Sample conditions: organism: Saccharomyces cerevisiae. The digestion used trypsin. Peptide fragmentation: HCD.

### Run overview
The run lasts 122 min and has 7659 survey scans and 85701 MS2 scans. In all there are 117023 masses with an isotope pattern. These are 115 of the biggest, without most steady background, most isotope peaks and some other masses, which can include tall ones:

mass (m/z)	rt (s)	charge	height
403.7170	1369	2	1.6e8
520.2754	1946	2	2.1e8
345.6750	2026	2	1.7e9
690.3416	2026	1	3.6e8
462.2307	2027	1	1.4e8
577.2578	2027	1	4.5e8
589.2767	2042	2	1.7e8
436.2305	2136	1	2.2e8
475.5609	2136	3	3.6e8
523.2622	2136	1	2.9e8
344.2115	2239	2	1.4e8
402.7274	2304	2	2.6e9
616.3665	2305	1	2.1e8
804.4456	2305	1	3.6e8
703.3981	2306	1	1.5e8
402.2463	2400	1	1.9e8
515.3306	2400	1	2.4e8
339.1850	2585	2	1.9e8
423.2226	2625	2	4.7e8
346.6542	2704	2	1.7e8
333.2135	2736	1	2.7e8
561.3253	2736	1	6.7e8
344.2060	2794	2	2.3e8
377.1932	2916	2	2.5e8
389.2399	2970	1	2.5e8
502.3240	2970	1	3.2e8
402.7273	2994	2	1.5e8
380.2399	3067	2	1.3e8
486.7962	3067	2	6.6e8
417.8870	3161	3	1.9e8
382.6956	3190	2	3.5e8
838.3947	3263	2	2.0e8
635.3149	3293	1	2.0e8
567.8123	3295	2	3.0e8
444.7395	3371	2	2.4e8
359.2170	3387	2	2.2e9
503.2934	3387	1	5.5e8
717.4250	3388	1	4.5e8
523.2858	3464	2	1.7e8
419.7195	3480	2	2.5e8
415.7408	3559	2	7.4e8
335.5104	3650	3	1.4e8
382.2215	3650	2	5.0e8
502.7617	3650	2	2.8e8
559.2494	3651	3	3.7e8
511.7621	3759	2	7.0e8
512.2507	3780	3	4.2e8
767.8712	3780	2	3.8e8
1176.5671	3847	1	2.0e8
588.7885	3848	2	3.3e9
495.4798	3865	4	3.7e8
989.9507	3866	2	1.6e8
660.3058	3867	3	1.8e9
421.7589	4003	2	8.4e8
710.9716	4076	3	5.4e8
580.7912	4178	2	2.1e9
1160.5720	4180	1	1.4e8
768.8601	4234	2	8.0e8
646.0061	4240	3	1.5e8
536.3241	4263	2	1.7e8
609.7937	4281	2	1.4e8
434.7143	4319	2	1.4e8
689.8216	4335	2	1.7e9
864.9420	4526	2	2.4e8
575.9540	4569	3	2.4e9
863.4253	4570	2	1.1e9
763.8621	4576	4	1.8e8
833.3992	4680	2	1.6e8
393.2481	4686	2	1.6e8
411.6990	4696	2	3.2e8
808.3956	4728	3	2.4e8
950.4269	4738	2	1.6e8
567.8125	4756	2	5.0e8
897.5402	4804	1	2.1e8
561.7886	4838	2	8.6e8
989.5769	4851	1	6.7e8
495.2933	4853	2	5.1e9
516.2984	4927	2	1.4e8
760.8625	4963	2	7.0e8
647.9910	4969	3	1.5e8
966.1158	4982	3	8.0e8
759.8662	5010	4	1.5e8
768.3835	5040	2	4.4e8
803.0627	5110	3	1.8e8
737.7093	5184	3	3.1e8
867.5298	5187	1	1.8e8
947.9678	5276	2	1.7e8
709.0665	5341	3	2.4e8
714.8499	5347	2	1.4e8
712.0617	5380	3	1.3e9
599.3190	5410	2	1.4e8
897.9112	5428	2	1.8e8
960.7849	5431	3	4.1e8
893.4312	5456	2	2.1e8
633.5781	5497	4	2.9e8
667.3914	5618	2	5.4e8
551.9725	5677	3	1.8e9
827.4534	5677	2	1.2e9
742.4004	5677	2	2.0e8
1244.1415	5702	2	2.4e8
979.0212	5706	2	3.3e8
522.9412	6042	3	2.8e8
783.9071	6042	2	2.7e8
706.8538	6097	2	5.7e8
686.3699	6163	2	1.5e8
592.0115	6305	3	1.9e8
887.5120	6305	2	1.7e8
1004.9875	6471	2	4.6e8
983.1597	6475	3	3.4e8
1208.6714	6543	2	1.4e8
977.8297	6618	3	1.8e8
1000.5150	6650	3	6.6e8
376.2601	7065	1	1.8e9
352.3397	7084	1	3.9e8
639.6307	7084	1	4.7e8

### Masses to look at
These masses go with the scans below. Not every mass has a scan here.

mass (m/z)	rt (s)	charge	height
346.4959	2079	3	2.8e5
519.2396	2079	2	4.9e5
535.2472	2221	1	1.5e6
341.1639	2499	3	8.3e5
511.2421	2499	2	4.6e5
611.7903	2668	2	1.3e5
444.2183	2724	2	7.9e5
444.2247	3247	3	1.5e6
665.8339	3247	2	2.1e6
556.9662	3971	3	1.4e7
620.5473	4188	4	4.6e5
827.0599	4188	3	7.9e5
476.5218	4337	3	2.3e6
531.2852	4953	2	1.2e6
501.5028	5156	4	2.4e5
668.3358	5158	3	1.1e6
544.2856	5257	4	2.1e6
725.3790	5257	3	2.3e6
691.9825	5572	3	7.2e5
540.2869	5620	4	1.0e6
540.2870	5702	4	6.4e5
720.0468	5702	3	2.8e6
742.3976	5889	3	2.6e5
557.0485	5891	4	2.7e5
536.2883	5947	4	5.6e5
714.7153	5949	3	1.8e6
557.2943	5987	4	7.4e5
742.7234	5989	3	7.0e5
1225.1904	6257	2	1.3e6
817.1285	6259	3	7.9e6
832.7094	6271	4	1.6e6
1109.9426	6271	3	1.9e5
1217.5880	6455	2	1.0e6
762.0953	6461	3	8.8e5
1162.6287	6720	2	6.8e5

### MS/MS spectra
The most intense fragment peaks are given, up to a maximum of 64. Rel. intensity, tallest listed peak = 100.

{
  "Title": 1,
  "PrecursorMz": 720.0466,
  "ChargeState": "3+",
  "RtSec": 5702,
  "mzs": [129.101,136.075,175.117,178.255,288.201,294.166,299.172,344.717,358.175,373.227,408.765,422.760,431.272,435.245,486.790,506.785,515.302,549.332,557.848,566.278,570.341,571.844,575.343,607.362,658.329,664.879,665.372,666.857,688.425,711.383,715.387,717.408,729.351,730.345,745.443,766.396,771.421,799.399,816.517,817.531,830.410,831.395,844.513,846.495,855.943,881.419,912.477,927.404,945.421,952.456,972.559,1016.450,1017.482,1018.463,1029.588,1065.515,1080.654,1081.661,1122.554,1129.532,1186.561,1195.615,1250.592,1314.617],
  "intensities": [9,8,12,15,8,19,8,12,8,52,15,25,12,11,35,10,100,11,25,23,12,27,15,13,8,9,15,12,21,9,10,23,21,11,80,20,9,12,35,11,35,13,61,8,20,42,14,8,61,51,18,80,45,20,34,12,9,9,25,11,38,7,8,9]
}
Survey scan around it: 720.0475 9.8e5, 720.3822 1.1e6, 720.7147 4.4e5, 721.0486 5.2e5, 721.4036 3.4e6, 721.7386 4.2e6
Interpretation: HRPIALGVQGLADTYMM[Oxidation]LR, 0.75 or HRPIALGVQGLADTYM[Oxidation]MLR, 0.20
The site of the modification is ambiguous.
Fragment annotation (top candidate): 175.117 y1, 288.201 y2, 435.245 y3, 566.278 y4, 729.351 y5, 945.421 y7, 1016.450 y8, 1129.532 y9, 1186.561 y10, 1314.617 y11, 294.166 b2, 575.343 b5, 688.425 b6, 344.717 b6 2+, 745.443 b7, 373.227 b7 2+, 844.513 b8, 422.760 b8 2+, 972.559 b9, 486.790 b9 2+, 1029.588 b10, 515.302 b10 2+, 571.844 b11 2+, 607.362 b12 2+, 664.879 b13 2+, 715.387 b14 2+, 766.396 y6-CH4SO, 881.419 y7-CH4SO, 927.404 y7-H2O, 952.456 y8-CH4SO, 1122.554 y10-CH4SO, 506.785 b10-NH3 2+, 816.517 a8, 299.172 internal-QGL, 136.075 imm Y

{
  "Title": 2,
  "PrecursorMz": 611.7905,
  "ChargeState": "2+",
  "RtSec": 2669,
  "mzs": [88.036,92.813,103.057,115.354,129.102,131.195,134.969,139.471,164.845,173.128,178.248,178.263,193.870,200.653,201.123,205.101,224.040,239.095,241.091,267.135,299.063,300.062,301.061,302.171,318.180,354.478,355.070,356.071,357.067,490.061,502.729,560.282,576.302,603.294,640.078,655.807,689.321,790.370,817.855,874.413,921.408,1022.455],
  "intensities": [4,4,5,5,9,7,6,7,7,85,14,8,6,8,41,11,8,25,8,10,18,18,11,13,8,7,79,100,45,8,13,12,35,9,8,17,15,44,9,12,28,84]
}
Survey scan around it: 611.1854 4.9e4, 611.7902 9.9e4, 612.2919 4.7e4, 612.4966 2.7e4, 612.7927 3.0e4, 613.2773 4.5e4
Interpretation: TVTMTENQGNK, 0.99
Fragment annotation: 318.180 y3, 560.282 y5, 689.321 y6, 790.370 y7, 921.408 y8, 1022.455 y9, 201.123 b2, 302.171 b3, 129.102 y1-H2O, 502.729 y9-H2O 2+, 173.128 a2

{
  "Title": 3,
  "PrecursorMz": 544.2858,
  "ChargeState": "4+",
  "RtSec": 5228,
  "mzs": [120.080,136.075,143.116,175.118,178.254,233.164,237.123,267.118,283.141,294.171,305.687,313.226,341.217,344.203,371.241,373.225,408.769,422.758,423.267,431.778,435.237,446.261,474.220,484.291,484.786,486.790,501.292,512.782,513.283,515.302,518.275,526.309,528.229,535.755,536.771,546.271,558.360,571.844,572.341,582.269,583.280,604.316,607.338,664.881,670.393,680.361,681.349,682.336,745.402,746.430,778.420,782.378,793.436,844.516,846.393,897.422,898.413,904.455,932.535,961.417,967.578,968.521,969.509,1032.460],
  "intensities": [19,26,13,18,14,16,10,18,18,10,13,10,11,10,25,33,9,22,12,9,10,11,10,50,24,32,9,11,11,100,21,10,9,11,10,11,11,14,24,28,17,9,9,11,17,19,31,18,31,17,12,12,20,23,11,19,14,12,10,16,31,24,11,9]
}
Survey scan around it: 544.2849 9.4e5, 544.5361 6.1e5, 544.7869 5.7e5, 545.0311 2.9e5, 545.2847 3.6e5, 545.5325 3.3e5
Interpretation: HRPIALGVQGLADTYM[Oxidation]M[Oxidation]LR, 0.99
Fragment annotation: 175.118 y1, 435.237 y3, 582.269 y4, 846.393 y6, 961.417 y7, 1032.460 y8, 294.171 b2, 373.225 b7 2+, 844.516 b8, 422.758 b8 2+, 486.790 b9 2+, 515.302 b10 2+, 571.844 b11 2+, 664.881 b13 2+, 371.241 y3-CH4SO, 518.275 y4-CH4SO, 341.217 internal-ALGV, 136.075 imm Y

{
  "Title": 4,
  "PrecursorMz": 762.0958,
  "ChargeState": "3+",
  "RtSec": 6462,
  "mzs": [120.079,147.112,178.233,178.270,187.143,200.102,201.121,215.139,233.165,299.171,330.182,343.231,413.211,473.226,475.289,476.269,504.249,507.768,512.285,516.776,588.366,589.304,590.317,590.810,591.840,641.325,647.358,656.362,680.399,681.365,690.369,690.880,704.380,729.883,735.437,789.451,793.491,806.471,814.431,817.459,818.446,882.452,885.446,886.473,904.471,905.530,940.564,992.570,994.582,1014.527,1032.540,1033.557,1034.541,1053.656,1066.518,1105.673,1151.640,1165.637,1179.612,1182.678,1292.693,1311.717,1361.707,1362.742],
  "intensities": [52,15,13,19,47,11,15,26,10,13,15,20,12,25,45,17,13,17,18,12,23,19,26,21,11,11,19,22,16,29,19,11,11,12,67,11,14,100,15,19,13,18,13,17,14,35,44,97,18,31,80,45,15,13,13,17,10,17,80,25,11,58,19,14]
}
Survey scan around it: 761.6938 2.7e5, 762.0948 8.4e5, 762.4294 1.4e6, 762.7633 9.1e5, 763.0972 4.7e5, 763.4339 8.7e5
Interpretation: IINHPELSQFISVAFISQLK, 0.99
Fragment annotation: 147.112 y1, 475.289 y4, 588.366 y5, 735.437 y6, 806.471 y7, 905.530 y8, 992.570 y9, 1105.673 y10, 704.380 b6, 817.459 b7, 1032.540 b9, 516.776 b9 2+, 1179.612 b10, 590.317 b10 2+, 1292.693 b11, 690.369 b12 2+, 789.451 y7-NH3, 886.473 b8-H2O, 1014.527 b9-H2O, 507.768 b9-H2O 2+, 1361.707 b12-H2O, 681.365 b12-H2O 2+, 201.121 internal-LS, 120.079 imm F

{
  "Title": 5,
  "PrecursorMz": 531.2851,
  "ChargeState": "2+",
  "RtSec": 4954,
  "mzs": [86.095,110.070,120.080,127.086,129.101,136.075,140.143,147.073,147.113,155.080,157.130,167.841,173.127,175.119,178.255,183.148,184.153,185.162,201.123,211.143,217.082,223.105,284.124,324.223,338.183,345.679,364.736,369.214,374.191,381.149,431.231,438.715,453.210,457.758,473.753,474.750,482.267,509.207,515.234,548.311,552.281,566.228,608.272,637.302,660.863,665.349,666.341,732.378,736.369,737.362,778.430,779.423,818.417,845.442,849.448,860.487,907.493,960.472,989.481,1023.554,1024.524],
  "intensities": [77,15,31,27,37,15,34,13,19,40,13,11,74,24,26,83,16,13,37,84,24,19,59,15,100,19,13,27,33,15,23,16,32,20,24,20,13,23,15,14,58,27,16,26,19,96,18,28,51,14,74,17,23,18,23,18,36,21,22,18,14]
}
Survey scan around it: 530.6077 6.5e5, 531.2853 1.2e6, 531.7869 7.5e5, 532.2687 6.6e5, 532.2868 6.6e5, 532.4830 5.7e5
Interpretation: GPELLVDYR, 0.99
Fragment annotation: 175.119 y1, 338.183 y2, 453.210 y3, 552.281 y4, 665.349 y5, 907.493 y7, 155.080 b2, 284.124 b3, 127.086 a2, 86.095 imm L/I, 136.075 imm Y

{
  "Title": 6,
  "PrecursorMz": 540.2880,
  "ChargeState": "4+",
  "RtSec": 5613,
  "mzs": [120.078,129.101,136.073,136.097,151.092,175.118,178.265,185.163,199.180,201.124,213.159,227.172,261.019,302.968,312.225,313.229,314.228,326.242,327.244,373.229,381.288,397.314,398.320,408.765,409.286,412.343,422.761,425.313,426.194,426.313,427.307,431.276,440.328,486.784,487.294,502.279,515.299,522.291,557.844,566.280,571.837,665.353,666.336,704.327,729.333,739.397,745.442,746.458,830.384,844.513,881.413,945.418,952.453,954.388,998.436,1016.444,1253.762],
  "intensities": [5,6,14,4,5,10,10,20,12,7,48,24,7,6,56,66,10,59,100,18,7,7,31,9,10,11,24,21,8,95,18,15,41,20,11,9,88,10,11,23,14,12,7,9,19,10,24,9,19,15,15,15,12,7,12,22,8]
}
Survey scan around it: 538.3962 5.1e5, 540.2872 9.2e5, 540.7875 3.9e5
Compared with scan 3, this peptide measures about 15.99 Da lighter. Shared peaks include that scan's b7 2+, b8, b8 2+, b9 2+, b10 2+, b11 2+ and y1. Shifted by that mass: that scan's y4 to 566.280, y6 to 830.384, y7 to 945.418.
Interpretation: HRPIALGVQGLADTYMM[Oxidation]LR, 0.60 or HRPIALGVQGLADTYM[Oxidation]MLR, 0.35
The site of the modification is ambiguous.
Fragment annotation (top candidate): 175.118 y1, 566.280 y4, 729.333 y5, 830.384 y6, 945.418 y7, 1016.444 y8, 745.442 b7, 373.229 b7 2+, 844.513 b8, 422.761 b8 2+, 486.784 b9 2+, 515.299 b10 2+, 571.837 b11 2+, 502.279 y4-CH4SO, 881.413 y7-CH4SO, 952.453 y8-CH4SO, 998.436 y8-H2O, 136.073 imm Y

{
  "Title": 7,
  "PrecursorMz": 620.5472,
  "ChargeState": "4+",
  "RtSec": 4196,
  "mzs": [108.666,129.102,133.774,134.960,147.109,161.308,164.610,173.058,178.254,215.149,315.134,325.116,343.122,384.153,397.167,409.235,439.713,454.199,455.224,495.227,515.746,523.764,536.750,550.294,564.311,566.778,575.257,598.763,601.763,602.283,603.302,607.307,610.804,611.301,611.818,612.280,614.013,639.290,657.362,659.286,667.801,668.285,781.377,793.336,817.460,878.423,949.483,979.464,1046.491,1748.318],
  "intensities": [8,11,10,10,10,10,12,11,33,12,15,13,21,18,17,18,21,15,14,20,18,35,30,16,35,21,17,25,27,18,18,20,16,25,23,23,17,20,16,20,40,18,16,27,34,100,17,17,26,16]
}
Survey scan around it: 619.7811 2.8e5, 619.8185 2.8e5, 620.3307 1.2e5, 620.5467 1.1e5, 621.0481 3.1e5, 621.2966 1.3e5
Interpretation: VEM[Oxidation]HHEQLEQGVPGDNVGFNVK, 0.85
Fragment annotation: 564.311 y5, 949.483 y9, 523.764 y10 2+, 454.199 b7 2+, 575.257 b9 2+, 639.290 b10 2+, 667.801 b11 2+, 659.286 b11-NH3 2+

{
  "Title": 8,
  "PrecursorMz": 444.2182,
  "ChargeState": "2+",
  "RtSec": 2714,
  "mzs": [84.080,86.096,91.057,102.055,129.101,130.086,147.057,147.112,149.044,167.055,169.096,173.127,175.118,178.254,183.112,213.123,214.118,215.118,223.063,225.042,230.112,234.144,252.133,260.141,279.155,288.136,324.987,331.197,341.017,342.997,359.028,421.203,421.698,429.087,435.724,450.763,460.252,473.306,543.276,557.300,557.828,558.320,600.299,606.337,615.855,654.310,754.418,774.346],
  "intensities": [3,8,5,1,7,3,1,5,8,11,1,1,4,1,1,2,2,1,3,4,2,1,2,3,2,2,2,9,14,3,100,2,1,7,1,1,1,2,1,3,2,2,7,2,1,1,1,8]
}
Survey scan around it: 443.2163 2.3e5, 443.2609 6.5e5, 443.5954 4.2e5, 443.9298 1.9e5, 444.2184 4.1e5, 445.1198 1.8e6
Interpretation: IC[+71.0371]GPDPSK, 0.45 or LC[+71.0371]GPDPSK, 0.45
The sequence fits with Ile and with Leu.
Fragment annotation (top candidate): 147.112 y1, 234.144 y2, 331.197 y3, 543.276 y5, 600.299 y6, 774.346 y7, 288.136 b2, 129.101 y1-H2O, 130.086 y1-NH3, 260.141 a2, 84.080 imm K-NH3, 86.096 imm L/I

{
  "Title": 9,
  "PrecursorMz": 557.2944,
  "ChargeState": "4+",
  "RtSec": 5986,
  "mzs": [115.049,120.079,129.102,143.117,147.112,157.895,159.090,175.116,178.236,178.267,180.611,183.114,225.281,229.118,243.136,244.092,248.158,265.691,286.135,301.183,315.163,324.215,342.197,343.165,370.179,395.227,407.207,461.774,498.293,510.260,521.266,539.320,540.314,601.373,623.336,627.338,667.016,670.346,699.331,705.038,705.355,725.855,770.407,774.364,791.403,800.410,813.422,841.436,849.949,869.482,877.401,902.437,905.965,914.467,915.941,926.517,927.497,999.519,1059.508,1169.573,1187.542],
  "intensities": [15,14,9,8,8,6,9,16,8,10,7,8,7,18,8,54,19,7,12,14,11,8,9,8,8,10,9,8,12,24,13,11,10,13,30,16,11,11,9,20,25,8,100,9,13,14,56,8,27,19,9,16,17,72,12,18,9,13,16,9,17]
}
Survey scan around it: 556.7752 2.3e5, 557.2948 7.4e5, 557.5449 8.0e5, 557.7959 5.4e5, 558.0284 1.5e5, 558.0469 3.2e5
Interpretation: IN[Deamidated]GIEVRPYEQIWEHLTK, 0.95
Fragment annotation: 147.112 y1, 248.158 y2, 813.422 y6, 926.517 y7, 849.949 y13 2+, 914.467 y14 2+, 999.519 y16 2+, 705.038 y17 3+, 229.118 b2, 286.135 b3, 627.338 b6, 800.410 b13 2+, 129.102 y1-H2O, 841.436 y13-NH3 2+, 905.965 y14-NH3 2+, 510.260 b5-H2O, 791.403 b13-H2O 2+, 159.090 imm W

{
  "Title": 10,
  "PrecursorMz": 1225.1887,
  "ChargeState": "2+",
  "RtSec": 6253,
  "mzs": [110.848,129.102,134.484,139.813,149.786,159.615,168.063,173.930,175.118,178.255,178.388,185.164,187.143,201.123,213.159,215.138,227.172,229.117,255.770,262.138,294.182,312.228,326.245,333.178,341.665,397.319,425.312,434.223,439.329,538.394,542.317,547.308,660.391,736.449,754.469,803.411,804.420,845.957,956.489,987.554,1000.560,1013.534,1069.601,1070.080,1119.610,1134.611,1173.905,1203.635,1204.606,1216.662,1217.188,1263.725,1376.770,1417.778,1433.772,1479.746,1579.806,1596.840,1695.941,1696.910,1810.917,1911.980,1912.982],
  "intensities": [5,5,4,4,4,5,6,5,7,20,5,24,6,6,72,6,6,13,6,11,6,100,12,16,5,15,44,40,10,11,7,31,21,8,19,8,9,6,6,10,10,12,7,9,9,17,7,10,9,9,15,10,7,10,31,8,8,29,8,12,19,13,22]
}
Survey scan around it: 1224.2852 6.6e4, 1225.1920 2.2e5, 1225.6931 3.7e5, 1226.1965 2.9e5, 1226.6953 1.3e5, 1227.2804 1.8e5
Interpretation: VIVILTDVYGNKFNNVLLTADK, 0.99
Fragment annotation: 262.138 y2, 333.178 y3, 434.223 y4, 547.308 y5, 660.391 y6, 987.554 y9, 1134.611 y10, 1433.772 y13, 1596.840 y14, 1810.917 y16, 1911.980 y17, 956.489 y17 2+, 213.159 b2, 312.228 b3, 425.312 b4, 538.394 b5, 754.469 b7, 845.957 b15 2+, 129.102 y1-H2O, 1579.806 y14-NH3, 736.449 b7-H2O, 185.164 a2, 397.319 a4, 1216.662 precursor-NH3 2+, 187.143 internal-LT-CO, 215.138 internal-LT, 326.245 internal-IVI, 439.329 internal-IVIL, 1912.982 y17 iso1

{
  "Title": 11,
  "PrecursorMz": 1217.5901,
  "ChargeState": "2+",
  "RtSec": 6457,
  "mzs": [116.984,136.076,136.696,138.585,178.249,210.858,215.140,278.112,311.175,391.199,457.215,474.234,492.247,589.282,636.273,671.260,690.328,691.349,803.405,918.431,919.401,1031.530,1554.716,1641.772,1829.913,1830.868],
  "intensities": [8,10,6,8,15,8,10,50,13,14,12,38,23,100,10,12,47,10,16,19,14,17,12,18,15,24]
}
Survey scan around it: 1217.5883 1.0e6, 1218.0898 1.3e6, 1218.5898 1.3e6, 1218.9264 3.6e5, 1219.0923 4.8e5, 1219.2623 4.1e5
Interpretation: YNLTISTSFDNFLDLTPSEEK, 0.99
Fragment annotation: 589.282 y5, 690.328 y6, 803.405 y7, 918.431 y8, 1031.530 y9, 1554.716 y13, 1641.772 y14, 278.112 b2, 391.199 b3, 492.247 b4, 474.234 b4-H2O, 215.140 internal-LT, 136.076 imm Y

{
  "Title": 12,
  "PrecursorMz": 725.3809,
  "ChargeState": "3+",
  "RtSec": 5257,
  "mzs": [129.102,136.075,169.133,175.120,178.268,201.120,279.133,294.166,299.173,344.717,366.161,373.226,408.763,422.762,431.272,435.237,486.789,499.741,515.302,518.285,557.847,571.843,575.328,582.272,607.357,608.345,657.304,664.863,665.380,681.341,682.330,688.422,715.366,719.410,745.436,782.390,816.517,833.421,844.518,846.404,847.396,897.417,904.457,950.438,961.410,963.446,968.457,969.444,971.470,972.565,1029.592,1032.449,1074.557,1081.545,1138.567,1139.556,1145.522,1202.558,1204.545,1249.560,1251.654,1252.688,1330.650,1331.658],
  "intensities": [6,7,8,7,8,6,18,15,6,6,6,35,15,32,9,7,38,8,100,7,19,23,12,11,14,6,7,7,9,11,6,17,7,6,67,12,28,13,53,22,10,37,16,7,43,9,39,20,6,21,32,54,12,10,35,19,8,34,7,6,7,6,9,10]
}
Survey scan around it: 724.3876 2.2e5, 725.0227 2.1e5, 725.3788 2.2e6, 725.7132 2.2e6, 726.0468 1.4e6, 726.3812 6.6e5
The same neutral mass as scan 3, at another charge and at about the same time. Recurring here: that scan's b9 2+, b10 2+, b11 2+, y1, y3, y4, y7 and y8.
Interpretation: HRPIALGVQGLADTYM[Oxidation]M[Oxidation]LR, 0.99
Fragment annotation: 175.120 y1, 435.237 y3, 582.272 y4, 961.410 y7, 1032.449 y8, 1145.522 y9, 1202.558 y10, 294.166 b2, 688.422 b6, 344.717 b6 2+, 745.436 b7, 373.226 b7 2+, 844.518 b8, 422.762 b8 2+, 972.565 b9, 486.789 b9 2+, 1029.592 b10, 515.302 b10 2+, 571.843 b11 2+, 607.357 b12 2+, 664.863 b13 2+, 681.341 y5-CH4SO, 897.417 y7-CH4SO, 657.304 y11-NH3 2+, 816.517 a8, 299.173 internal-QGL, 136.075 imm Y

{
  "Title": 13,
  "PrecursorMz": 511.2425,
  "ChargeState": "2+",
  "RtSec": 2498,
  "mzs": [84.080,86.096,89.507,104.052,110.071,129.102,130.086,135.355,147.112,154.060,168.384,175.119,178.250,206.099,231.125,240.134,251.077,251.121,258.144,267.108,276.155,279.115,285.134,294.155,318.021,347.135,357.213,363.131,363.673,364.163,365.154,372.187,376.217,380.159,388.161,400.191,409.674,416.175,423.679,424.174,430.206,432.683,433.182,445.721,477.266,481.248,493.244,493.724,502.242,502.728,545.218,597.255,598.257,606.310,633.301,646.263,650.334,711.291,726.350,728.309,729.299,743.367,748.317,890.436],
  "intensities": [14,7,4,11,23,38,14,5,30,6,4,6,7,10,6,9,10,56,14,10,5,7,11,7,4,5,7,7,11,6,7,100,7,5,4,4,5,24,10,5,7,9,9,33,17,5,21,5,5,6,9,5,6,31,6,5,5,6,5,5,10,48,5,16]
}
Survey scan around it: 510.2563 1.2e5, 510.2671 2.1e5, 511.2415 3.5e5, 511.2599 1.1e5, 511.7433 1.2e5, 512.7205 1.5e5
Interpretation: MFHETTQK, 0.99
Fragment annotation: 147.112 y1, 376.217 y3, 477.266 y4, 606.310 y5, 743.367 y6, 372.187 y6 2+, 890.436 y7, 445.721 y7 2+, 279.115 b2, 416.175 b3, 545.218 b4, 646.263 b5, 129.102 y1-H2O, 130.086 y1-NH3, 258.144 y2-NH3, 363.673 y6-NH3 2+, 729.299 b6-H2O, 365.154 b6-H2O 2+, 251.121 a2, 502.242 precursor-H2O 2+, 502.728 precursor-NH3 2+, 267.108 internal-HE, 285.134 internal-FH, 84.080 imm K-NH3, 104.052 imm M, 110.071 imm H

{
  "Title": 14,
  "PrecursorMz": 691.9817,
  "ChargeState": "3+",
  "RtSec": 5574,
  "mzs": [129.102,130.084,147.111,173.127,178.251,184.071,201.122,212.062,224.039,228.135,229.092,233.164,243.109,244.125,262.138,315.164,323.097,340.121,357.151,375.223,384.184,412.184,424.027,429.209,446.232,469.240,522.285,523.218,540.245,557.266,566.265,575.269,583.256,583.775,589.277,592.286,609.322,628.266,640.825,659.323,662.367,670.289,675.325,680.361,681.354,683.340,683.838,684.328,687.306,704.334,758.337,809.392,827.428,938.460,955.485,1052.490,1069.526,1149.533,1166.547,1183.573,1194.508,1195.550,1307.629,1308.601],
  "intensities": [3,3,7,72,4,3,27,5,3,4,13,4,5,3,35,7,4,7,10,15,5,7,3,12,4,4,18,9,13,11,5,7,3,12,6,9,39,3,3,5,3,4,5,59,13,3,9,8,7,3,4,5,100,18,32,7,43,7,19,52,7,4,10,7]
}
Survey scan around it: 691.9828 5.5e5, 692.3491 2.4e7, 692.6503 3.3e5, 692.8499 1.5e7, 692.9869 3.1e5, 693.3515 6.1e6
Interpretation: unknown
Some peaks fit a peptide that may have been co-isolated: SLNNQFASFIDK, charge 2, m/z 692.35; its peaks: 147.111 y1, 201.122 b2, 262.138 y2, 315.164 b3, 375.223 y3, 429.209 b4, 557.266 b5, 609.322 y5, 680.361 y6, 704.334 b6, 827.428 y7, 955.485 y8, 1069.526 y9, 1183.573 y10

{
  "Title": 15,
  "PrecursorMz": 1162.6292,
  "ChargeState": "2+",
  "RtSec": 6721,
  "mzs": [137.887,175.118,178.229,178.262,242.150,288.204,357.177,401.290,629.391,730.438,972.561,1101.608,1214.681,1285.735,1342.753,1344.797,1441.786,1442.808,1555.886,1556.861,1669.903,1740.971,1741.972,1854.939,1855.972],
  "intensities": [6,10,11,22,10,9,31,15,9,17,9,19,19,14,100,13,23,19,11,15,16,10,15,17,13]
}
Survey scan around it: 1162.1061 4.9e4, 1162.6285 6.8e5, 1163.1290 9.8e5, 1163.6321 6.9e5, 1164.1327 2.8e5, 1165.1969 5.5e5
Interpretation: IQDINANNVGALEELTLDILR, 0.99
Fragment annotation: 175.118 y1, 288.204 y2, 401.290 y3, 629.391 y5, 730.438 y6, 972.561 y8, 1101.608 y9, 1214.681 y10, 1285.735 y11, 1342.753 y12, 1555.886 y14, 1669.903 y15, 1740.971 y16, 242.150 b2, 357.177 b3, 1741.972 y16 iso1

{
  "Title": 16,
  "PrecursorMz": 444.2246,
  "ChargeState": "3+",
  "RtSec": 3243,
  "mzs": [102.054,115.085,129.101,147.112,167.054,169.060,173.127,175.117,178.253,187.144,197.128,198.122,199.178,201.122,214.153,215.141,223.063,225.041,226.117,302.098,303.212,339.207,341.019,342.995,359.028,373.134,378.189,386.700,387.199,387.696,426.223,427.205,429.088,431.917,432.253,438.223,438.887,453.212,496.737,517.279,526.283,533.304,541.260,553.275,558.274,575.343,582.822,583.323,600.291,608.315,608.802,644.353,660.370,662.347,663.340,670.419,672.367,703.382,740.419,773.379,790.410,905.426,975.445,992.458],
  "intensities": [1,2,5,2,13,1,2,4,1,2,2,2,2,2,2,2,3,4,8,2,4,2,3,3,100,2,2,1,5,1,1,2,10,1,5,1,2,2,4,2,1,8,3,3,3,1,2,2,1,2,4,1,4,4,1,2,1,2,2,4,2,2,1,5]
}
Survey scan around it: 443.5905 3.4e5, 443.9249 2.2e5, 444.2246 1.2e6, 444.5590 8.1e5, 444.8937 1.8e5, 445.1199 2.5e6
Interpretation: PQISDQETEKR, 0.99
Fragment annotation: 175.117 y1, 303.212 y2, 432.253 y3, 533.304 y4, 662.347 y5, 790.410 y6, 905.426 y7, 453.212 y7 2+, 992.458 y8, 496.737 y8 2+, 553.275 y9 2+, 226.117 b2, 339.207 b3, 541.260 b5, 773.379 y6-NH3, 386.700 y6-H2O 2+, 387.199 y6-NH3 2+, 975.445 y8-NH3, 608.802 y10-NH3 2+, 198.122 a2, 438.223 precursor-H2O 3+, 373.134 internal-DQE, 102.054 imm E

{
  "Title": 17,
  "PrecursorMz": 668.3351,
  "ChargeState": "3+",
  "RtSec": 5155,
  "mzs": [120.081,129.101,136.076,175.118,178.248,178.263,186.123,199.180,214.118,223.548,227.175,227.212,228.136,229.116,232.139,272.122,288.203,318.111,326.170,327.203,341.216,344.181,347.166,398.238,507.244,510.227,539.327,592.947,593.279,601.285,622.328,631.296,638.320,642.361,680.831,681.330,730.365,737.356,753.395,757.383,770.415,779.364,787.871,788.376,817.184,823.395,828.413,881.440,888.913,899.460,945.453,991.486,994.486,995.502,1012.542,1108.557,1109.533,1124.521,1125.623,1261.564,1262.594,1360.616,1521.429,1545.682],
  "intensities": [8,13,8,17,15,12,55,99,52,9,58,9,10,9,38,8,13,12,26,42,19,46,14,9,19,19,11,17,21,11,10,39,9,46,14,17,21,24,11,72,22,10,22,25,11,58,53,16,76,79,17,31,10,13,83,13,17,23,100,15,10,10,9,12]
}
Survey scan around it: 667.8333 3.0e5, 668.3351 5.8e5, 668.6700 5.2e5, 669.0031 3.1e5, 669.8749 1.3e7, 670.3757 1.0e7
Interpretation: LLMADVVHDEELKYN[Deamidated]GR, 0.99
Fragment annotation: 175.118 y1, 232.139 y2, 347.166 y3, 510.227 y4, 638.320 y5, 1124.521 y9, 1261.564 y10, 631.296 y10 2+, 680.831 y11 2+, 730.365 y12 2+, 787.871 y13 2+, 823.395 y14 2+, 888.913 y15 2+, 592.947 y15 3+, 945.453 y16 2+, 227.175 b2, 994.486 b9, 991.486 y8-H2O, 779.364 y13-NH3 2+, 199.180 a2, 318.111 internal-MAD, 136.076 imm Y, 593.279 y15 3+ iso1, 681.330 y11 2+ iso1, 788.376 y13 2+ iso1

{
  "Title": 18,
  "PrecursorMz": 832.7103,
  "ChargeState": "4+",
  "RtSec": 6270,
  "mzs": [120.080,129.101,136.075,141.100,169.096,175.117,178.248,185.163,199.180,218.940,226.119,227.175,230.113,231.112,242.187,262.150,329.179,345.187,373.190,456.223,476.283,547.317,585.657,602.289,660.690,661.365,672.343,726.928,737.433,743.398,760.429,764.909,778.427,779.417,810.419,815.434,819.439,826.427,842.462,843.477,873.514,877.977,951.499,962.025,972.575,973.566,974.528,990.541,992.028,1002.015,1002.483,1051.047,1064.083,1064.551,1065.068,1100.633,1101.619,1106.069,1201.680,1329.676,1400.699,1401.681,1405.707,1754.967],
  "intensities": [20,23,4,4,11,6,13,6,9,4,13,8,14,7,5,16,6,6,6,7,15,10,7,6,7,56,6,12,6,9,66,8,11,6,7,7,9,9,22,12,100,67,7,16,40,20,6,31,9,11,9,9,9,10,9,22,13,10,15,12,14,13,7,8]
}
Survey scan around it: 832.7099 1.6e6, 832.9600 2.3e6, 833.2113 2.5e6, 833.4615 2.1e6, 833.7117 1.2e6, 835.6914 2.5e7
Interpretation: ILKPYLSLHEM[Oxidation]TIQAPAGFTQVLVNATLSR, 0.99
Fragment annotation: 175.117 y1, 262.150 y2, 476.283 y4, 547.317 y5, 661.365 y6, 760.429 y7, 873.514 y8, 972.575 y9, 1100.633 y10, 1201.680 y11, 227.175 b2, 778.427 b13 2+, 842.462 b14 2+, 1754.967 b15, 877.977 b15 2+, 585.657 b15 3+, 962.025 b17 2+, 990.541 b18 2+, 660.690 b18 3+, 1064.083 b19 2+, 743.398 b20 3+, 951.499 b26 3+, 1106.069 b20-NH3 2+, 199.180 a2, 141.100 internal-AP-CO, 169.096 internal-AP, 226.119 internal-PAG, 230.113 internal-TQ, 242.187 internal-LK, 329.179 internal-TQV, 602.289 internal-PAGFTQ, 120.080 imm F, 136.075 imm Y

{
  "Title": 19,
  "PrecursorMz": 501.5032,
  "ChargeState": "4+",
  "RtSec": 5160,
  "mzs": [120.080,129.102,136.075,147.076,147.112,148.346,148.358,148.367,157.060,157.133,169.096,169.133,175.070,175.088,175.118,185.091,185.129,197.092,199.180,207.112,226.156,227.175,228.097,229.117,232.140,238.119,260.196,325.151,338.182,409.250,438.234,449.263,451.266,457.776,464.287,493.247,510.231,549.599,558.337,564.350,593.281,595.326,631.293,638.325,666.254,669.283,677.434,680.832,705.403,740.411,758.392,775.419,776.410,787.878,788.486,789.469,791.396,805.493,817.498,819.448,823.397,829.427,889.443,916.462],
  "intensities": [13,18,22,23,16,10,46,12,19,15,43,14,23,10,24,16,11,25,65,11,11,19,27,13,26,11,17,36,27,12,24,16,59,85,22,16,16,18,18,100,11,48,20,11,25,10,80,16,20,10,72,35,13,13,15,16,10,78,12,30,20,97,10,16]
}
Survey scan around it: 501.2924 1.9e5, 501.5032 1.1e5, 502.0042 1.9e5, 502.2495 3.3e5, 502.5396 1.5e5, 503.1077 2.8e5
The same neutral mass as scan 17, at another charge and at about the same time. Recurring here: scan 17's y1, y2, y4, y5, y10 2+, y11 2+, y13 2+ and y14 2+.
Interpretation: LLMADVVHDEELKYN[Deamidated]GR, 0.85
Fragment annotation: 175.118 y1, 232.140 y2, 510.231 y4, 638.325 y5, 631.293 y10 2+, 680.832 y11 2+, 787.878 y13 2+, 823.397 y14 2+, 227.175 b2, 199.180 a2, 136.075 imm Y

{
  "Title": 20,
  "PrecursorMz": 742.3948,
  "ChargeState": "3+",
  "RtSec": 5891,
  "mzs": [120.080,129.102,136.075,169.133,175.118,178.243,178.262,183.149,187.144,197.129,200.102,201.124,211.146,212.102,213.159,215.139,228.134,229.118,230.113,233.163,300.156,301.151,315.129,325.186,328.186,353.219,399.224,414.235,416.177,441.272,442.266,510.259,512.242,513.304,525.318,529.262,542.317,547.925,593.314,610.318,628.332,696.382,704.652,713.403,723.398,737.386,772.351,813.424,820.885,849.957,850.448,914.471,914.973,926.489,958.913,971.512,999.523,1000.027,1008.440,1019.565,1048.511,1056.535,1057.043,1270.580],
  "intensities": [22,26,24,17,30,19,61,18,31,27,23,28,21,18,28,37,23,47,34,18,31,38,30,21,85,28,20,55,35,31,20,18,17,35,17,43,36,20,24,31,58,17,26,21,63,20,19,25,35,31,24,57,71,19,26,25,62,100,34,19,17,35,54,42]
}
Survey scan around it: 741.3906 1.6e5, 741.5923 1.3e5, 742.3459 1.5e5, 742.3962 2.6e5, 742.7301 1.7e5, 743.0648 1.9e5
Compared with scan 9, this peptide measures about 0.99 Da lighter. The peaks in common include that scan's y6, y13 2+, y14 2+ and y16 2+. Shifted by that mass: that scan's b2 to 228.134.
Interpretation: INGIEVRPYEQIWEHLTK, 0.90
Fragment annotation: 813.424 y6, 849.957 y13 2+, 914.471 y14 2+, 999.523 y16 2+, 1056.535 y17 2+, 228.134 b2, 129.102 y1-H2O, 610.318 y5-NH3, 510.259 b5-NH3, 136.075 imm Y, 914.973 y14 2+ iso1, 1000.027 y16 2+ iso1, 1057.043 y17 2+ iso1

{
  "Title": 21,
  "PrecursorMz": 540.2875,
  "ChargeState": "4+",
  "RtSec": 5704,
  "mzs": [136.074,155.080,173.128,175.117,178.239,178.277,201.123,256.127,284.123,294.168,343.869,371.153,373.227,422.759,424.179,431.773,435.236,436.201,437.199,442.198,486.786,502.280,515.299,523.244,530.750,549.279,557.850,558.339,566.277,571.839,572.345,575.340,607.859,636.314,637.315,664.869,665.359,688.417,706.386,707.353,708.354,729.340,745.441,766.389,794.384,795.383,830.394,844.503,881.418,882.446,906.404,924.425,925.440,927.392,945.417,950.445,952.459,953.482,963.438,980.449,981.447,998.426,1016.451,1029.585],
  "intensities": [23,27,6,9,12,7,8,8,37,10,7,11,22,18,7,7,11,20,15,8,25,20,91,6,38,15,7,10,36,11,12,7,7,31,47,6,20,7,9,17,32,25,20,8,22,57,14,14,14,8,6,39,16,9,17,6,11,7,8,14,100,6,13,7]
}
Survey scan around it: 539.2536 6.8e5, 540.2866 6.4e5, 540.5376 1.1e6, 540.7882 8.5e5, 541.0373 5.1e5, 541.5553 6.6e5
Relative to scan 3, this peptide measures about 15.99 Da lighter. Recurring here: scan 3's b8, b8 2+, b9 2+, b10 2+, b11 2+, b13 2+, y1 and y3. Shifted by that mass: scan 3's y4 to 566.277, y6 to 830.394, y7 to 945.417, y8 to 1016.451.
Interpretation: HRPIALGVQGLADTYMM[Oxidation]LR, 0.95
Fragment annotation: 175.117 y1, 435.236 y3, 566.277 y4, 729.340 y5, 830.394 y6, 945.417 y7, 1016.451 y8, 707.353 y12 2+, 294.168 b2, 575.340 b5, 688.417 b6, 745.441 b7, 373.227 b7 2+, 844.503 b8, 422.759 b8 2+, 486.786 b9 2+, 1029.585 b10, 515.299 b10 2+, 343.869 b10 3+, 571.839 b11 2+, 664.869 b13 2+, 502.280 y4-CH4SO, 766.389 y6-CH4SO, 881.418 y7-CH4SO, 927.392 y7-H2O, 998.426 y8-H2O, 706.386 b14-H2O 2+, 136.074 imm Y, 572.345 b11 2+ iso1

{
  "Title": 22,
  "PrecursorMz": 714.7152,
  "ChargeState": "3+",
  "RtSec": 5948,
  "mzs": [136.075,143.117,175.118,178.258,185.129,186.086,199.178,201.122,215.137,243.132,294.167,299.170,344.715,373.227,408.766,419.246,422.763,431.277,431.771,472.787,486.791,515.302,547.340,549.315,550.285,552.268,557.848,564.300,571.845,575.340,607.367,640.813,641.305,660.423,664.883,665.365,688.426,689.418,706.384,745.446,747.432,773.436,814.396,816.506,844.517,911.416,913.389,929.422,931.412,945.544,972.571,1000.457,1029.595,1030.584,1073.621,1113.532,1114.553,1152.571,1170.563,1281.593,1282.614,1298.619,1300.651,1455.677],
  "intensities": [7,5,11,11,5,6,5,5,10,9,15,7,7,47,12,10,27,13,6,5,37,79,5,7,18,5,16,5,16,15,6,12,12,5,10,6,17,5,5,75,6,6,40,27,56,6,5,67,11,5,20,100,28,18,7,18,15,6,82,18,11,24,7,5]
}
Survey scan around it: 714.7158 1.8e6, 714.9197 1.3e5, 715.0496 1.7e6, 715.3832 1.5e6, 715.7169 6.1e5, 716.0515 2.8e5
Compared with scan 21, the neutral mass is about 16.00 Da lighter. The peaks in common include scan 21's b8, b8 2+, b9 2+, b10, b10 2+, b11 2+, b13 2+ and y1. Shifted by that mass: that scan's y3 to 419.246, y4 to 550.285, y6 to 814.396, y7 to 929.422, y8 to 1000.457.
Interpretation: HRPIALGVQGLADTYMMLR, 0.99
Fragment annotation: 175.118 y1, 419.246 y3, 550.285 y4, 814.396 y6, 929.422 y7, 1000.457 y8, 1113.532 y9, 1170.563 y10, 1298.619 y11, 294.167 b2, 575.340 b5, 688.426 b6, 344.715 b6 2+, 745.446 b7, 373.227 b7 2+, 844.517 b8, 422.763 b8 2+, 972.571 b9, 486.791 b9 2+, 1029.595 b10, 515.302 b10 2+, 571.845 b11 2+, 607.367 b12 2+, 664.883 b13 2+, 911.416 y7-H2O, 1152.571 y10-H2O, 1281.593 y11-NH3, 640.813 y11-H2O 2+, 641.305 y11-NH3 2+, 706.384 b14-H2O 2+, 185.129 internal-IA, 186.086 internal-QG, 299.170 internal-QGL, 136.075 imm Y

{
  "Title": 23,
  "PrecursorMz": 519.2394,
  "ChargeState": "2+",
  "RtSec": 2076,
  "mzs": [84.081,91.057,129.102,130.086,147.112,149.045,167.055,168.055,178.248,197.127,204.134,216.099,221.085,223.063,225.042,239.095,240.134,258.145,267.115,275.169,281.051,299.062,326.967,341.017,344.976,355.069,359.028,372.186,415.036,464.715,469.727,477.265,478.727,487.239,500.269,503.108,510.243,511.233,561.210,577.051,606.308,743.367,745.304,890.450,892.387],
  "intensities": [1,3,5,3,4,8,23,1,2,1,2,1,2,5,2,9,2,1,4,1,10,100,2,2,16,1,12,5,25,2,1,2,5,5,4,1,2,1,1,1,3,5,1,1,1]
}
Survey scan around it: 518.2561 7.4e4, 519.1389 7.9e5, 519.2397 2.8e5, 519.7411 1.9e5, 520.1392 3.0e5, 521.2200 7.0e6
Against scan 13, the neutral mass is about 15.99 Da heavier. Recurring here: scan 13's y1, y4, y5, y6 and y6 2+. Shifted by that mass: that scan's b4 to 561.210.
Interpretation: M[Oxidation]FHETTQK, 0.90
Fragment annotation: 147.112 y1, 275.169 y2, 477.265 y4, 606.308 y5, 743.367 y6, 372.186 y6 2+, 561.210 b4, 129.102 y1-H2O, 130.086 y1-NH3, 258.145 y2-NH3, 267.115 a2, 487.239 precursor-CH4SO 2+, 84.081 imm K-NH3

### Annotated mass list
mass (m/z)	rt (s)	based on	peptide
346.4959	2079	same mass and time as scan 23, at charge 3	M[Oxidation]FHETTQK
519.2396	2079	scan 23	M[Oxidation]FHETTQK
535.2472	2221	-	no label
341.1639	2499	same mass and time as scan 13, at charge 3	MFHETTQK
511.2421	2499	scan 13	MFHETTQK
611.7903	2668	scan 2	TVTMTENQGNK
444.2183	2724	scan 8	IC[+71.0371]GPDPSK (I or L uncertain)
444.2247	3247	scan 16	PQISDQETEKR
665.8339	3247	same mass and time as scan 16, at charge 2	PQISDQETEKR
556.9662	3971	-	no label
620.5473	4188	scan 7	VEM[Oxidation]HHEQLEQGVPGDNVGFNVK
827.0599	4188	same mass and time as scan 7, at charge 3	VEM[Oxidation]HHEQLEQGVPGDNVGFNVK
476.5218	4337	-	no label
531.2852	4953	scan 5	GPELLVDYR
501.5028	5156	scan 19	LLMADVVHDEELKYN[Deamidated]GR
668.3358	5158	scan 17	LLMADVVHDEELKYN[Deamidated]GR
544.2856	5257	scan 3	HRPIALGVQGLADTYM[Oxidation]M[Oxidation]LR
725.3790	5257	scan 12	HRPIALGVQGLADTYM[Oxidation]M[Oxidation]LR
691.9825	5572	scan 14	no label
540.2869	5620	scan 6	HRPIALGVQGLADTYMM[Oxidation]LR (site uncertain)
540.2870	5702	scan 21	HRPIALGVQGLADTYMM[Oxidation]LR
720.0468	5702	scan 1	HRPIALGVQGLADTYMM[Oxidation]LR (site uncertain)
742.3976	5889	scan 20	INGIEVRPYEQIWEHLTK
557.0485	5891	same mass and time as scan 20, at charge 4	INGIEVRPYEQIWEHLTK
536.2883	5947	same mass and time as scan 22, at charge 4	HRPIALGVQGLADTYMMLR
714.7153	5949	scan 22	HRPIALGVQGLADTYMMLR
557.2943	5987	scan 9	IN[Deamidated]GIEVRPYEQIWEHLTK
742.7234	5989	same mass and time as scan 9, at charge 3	IN[Deamidated]GIEVRPYEQIWEHLTK
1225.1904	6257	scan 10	VIVILTDVYGNKFNNVLLTADK
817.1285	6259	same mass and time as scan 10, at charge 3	VIVILTDVYGNKFNNVLLTADK
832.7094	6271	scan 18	ILKPYLSLHEM[Oxidation]TIQAPAGFTQVLVNATLSR
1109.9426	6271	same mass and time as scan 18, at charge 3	ILKPYLSLHEM[Oxidation]TIQAPAGFTQVLVNATLSR
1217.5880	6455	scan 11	YNLTISTSFDNFLDLTPSEEK
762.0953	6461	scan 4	IINHPELSQFISVAFISQLK
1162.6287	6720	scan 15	IQDINANNVGALEELTLDILR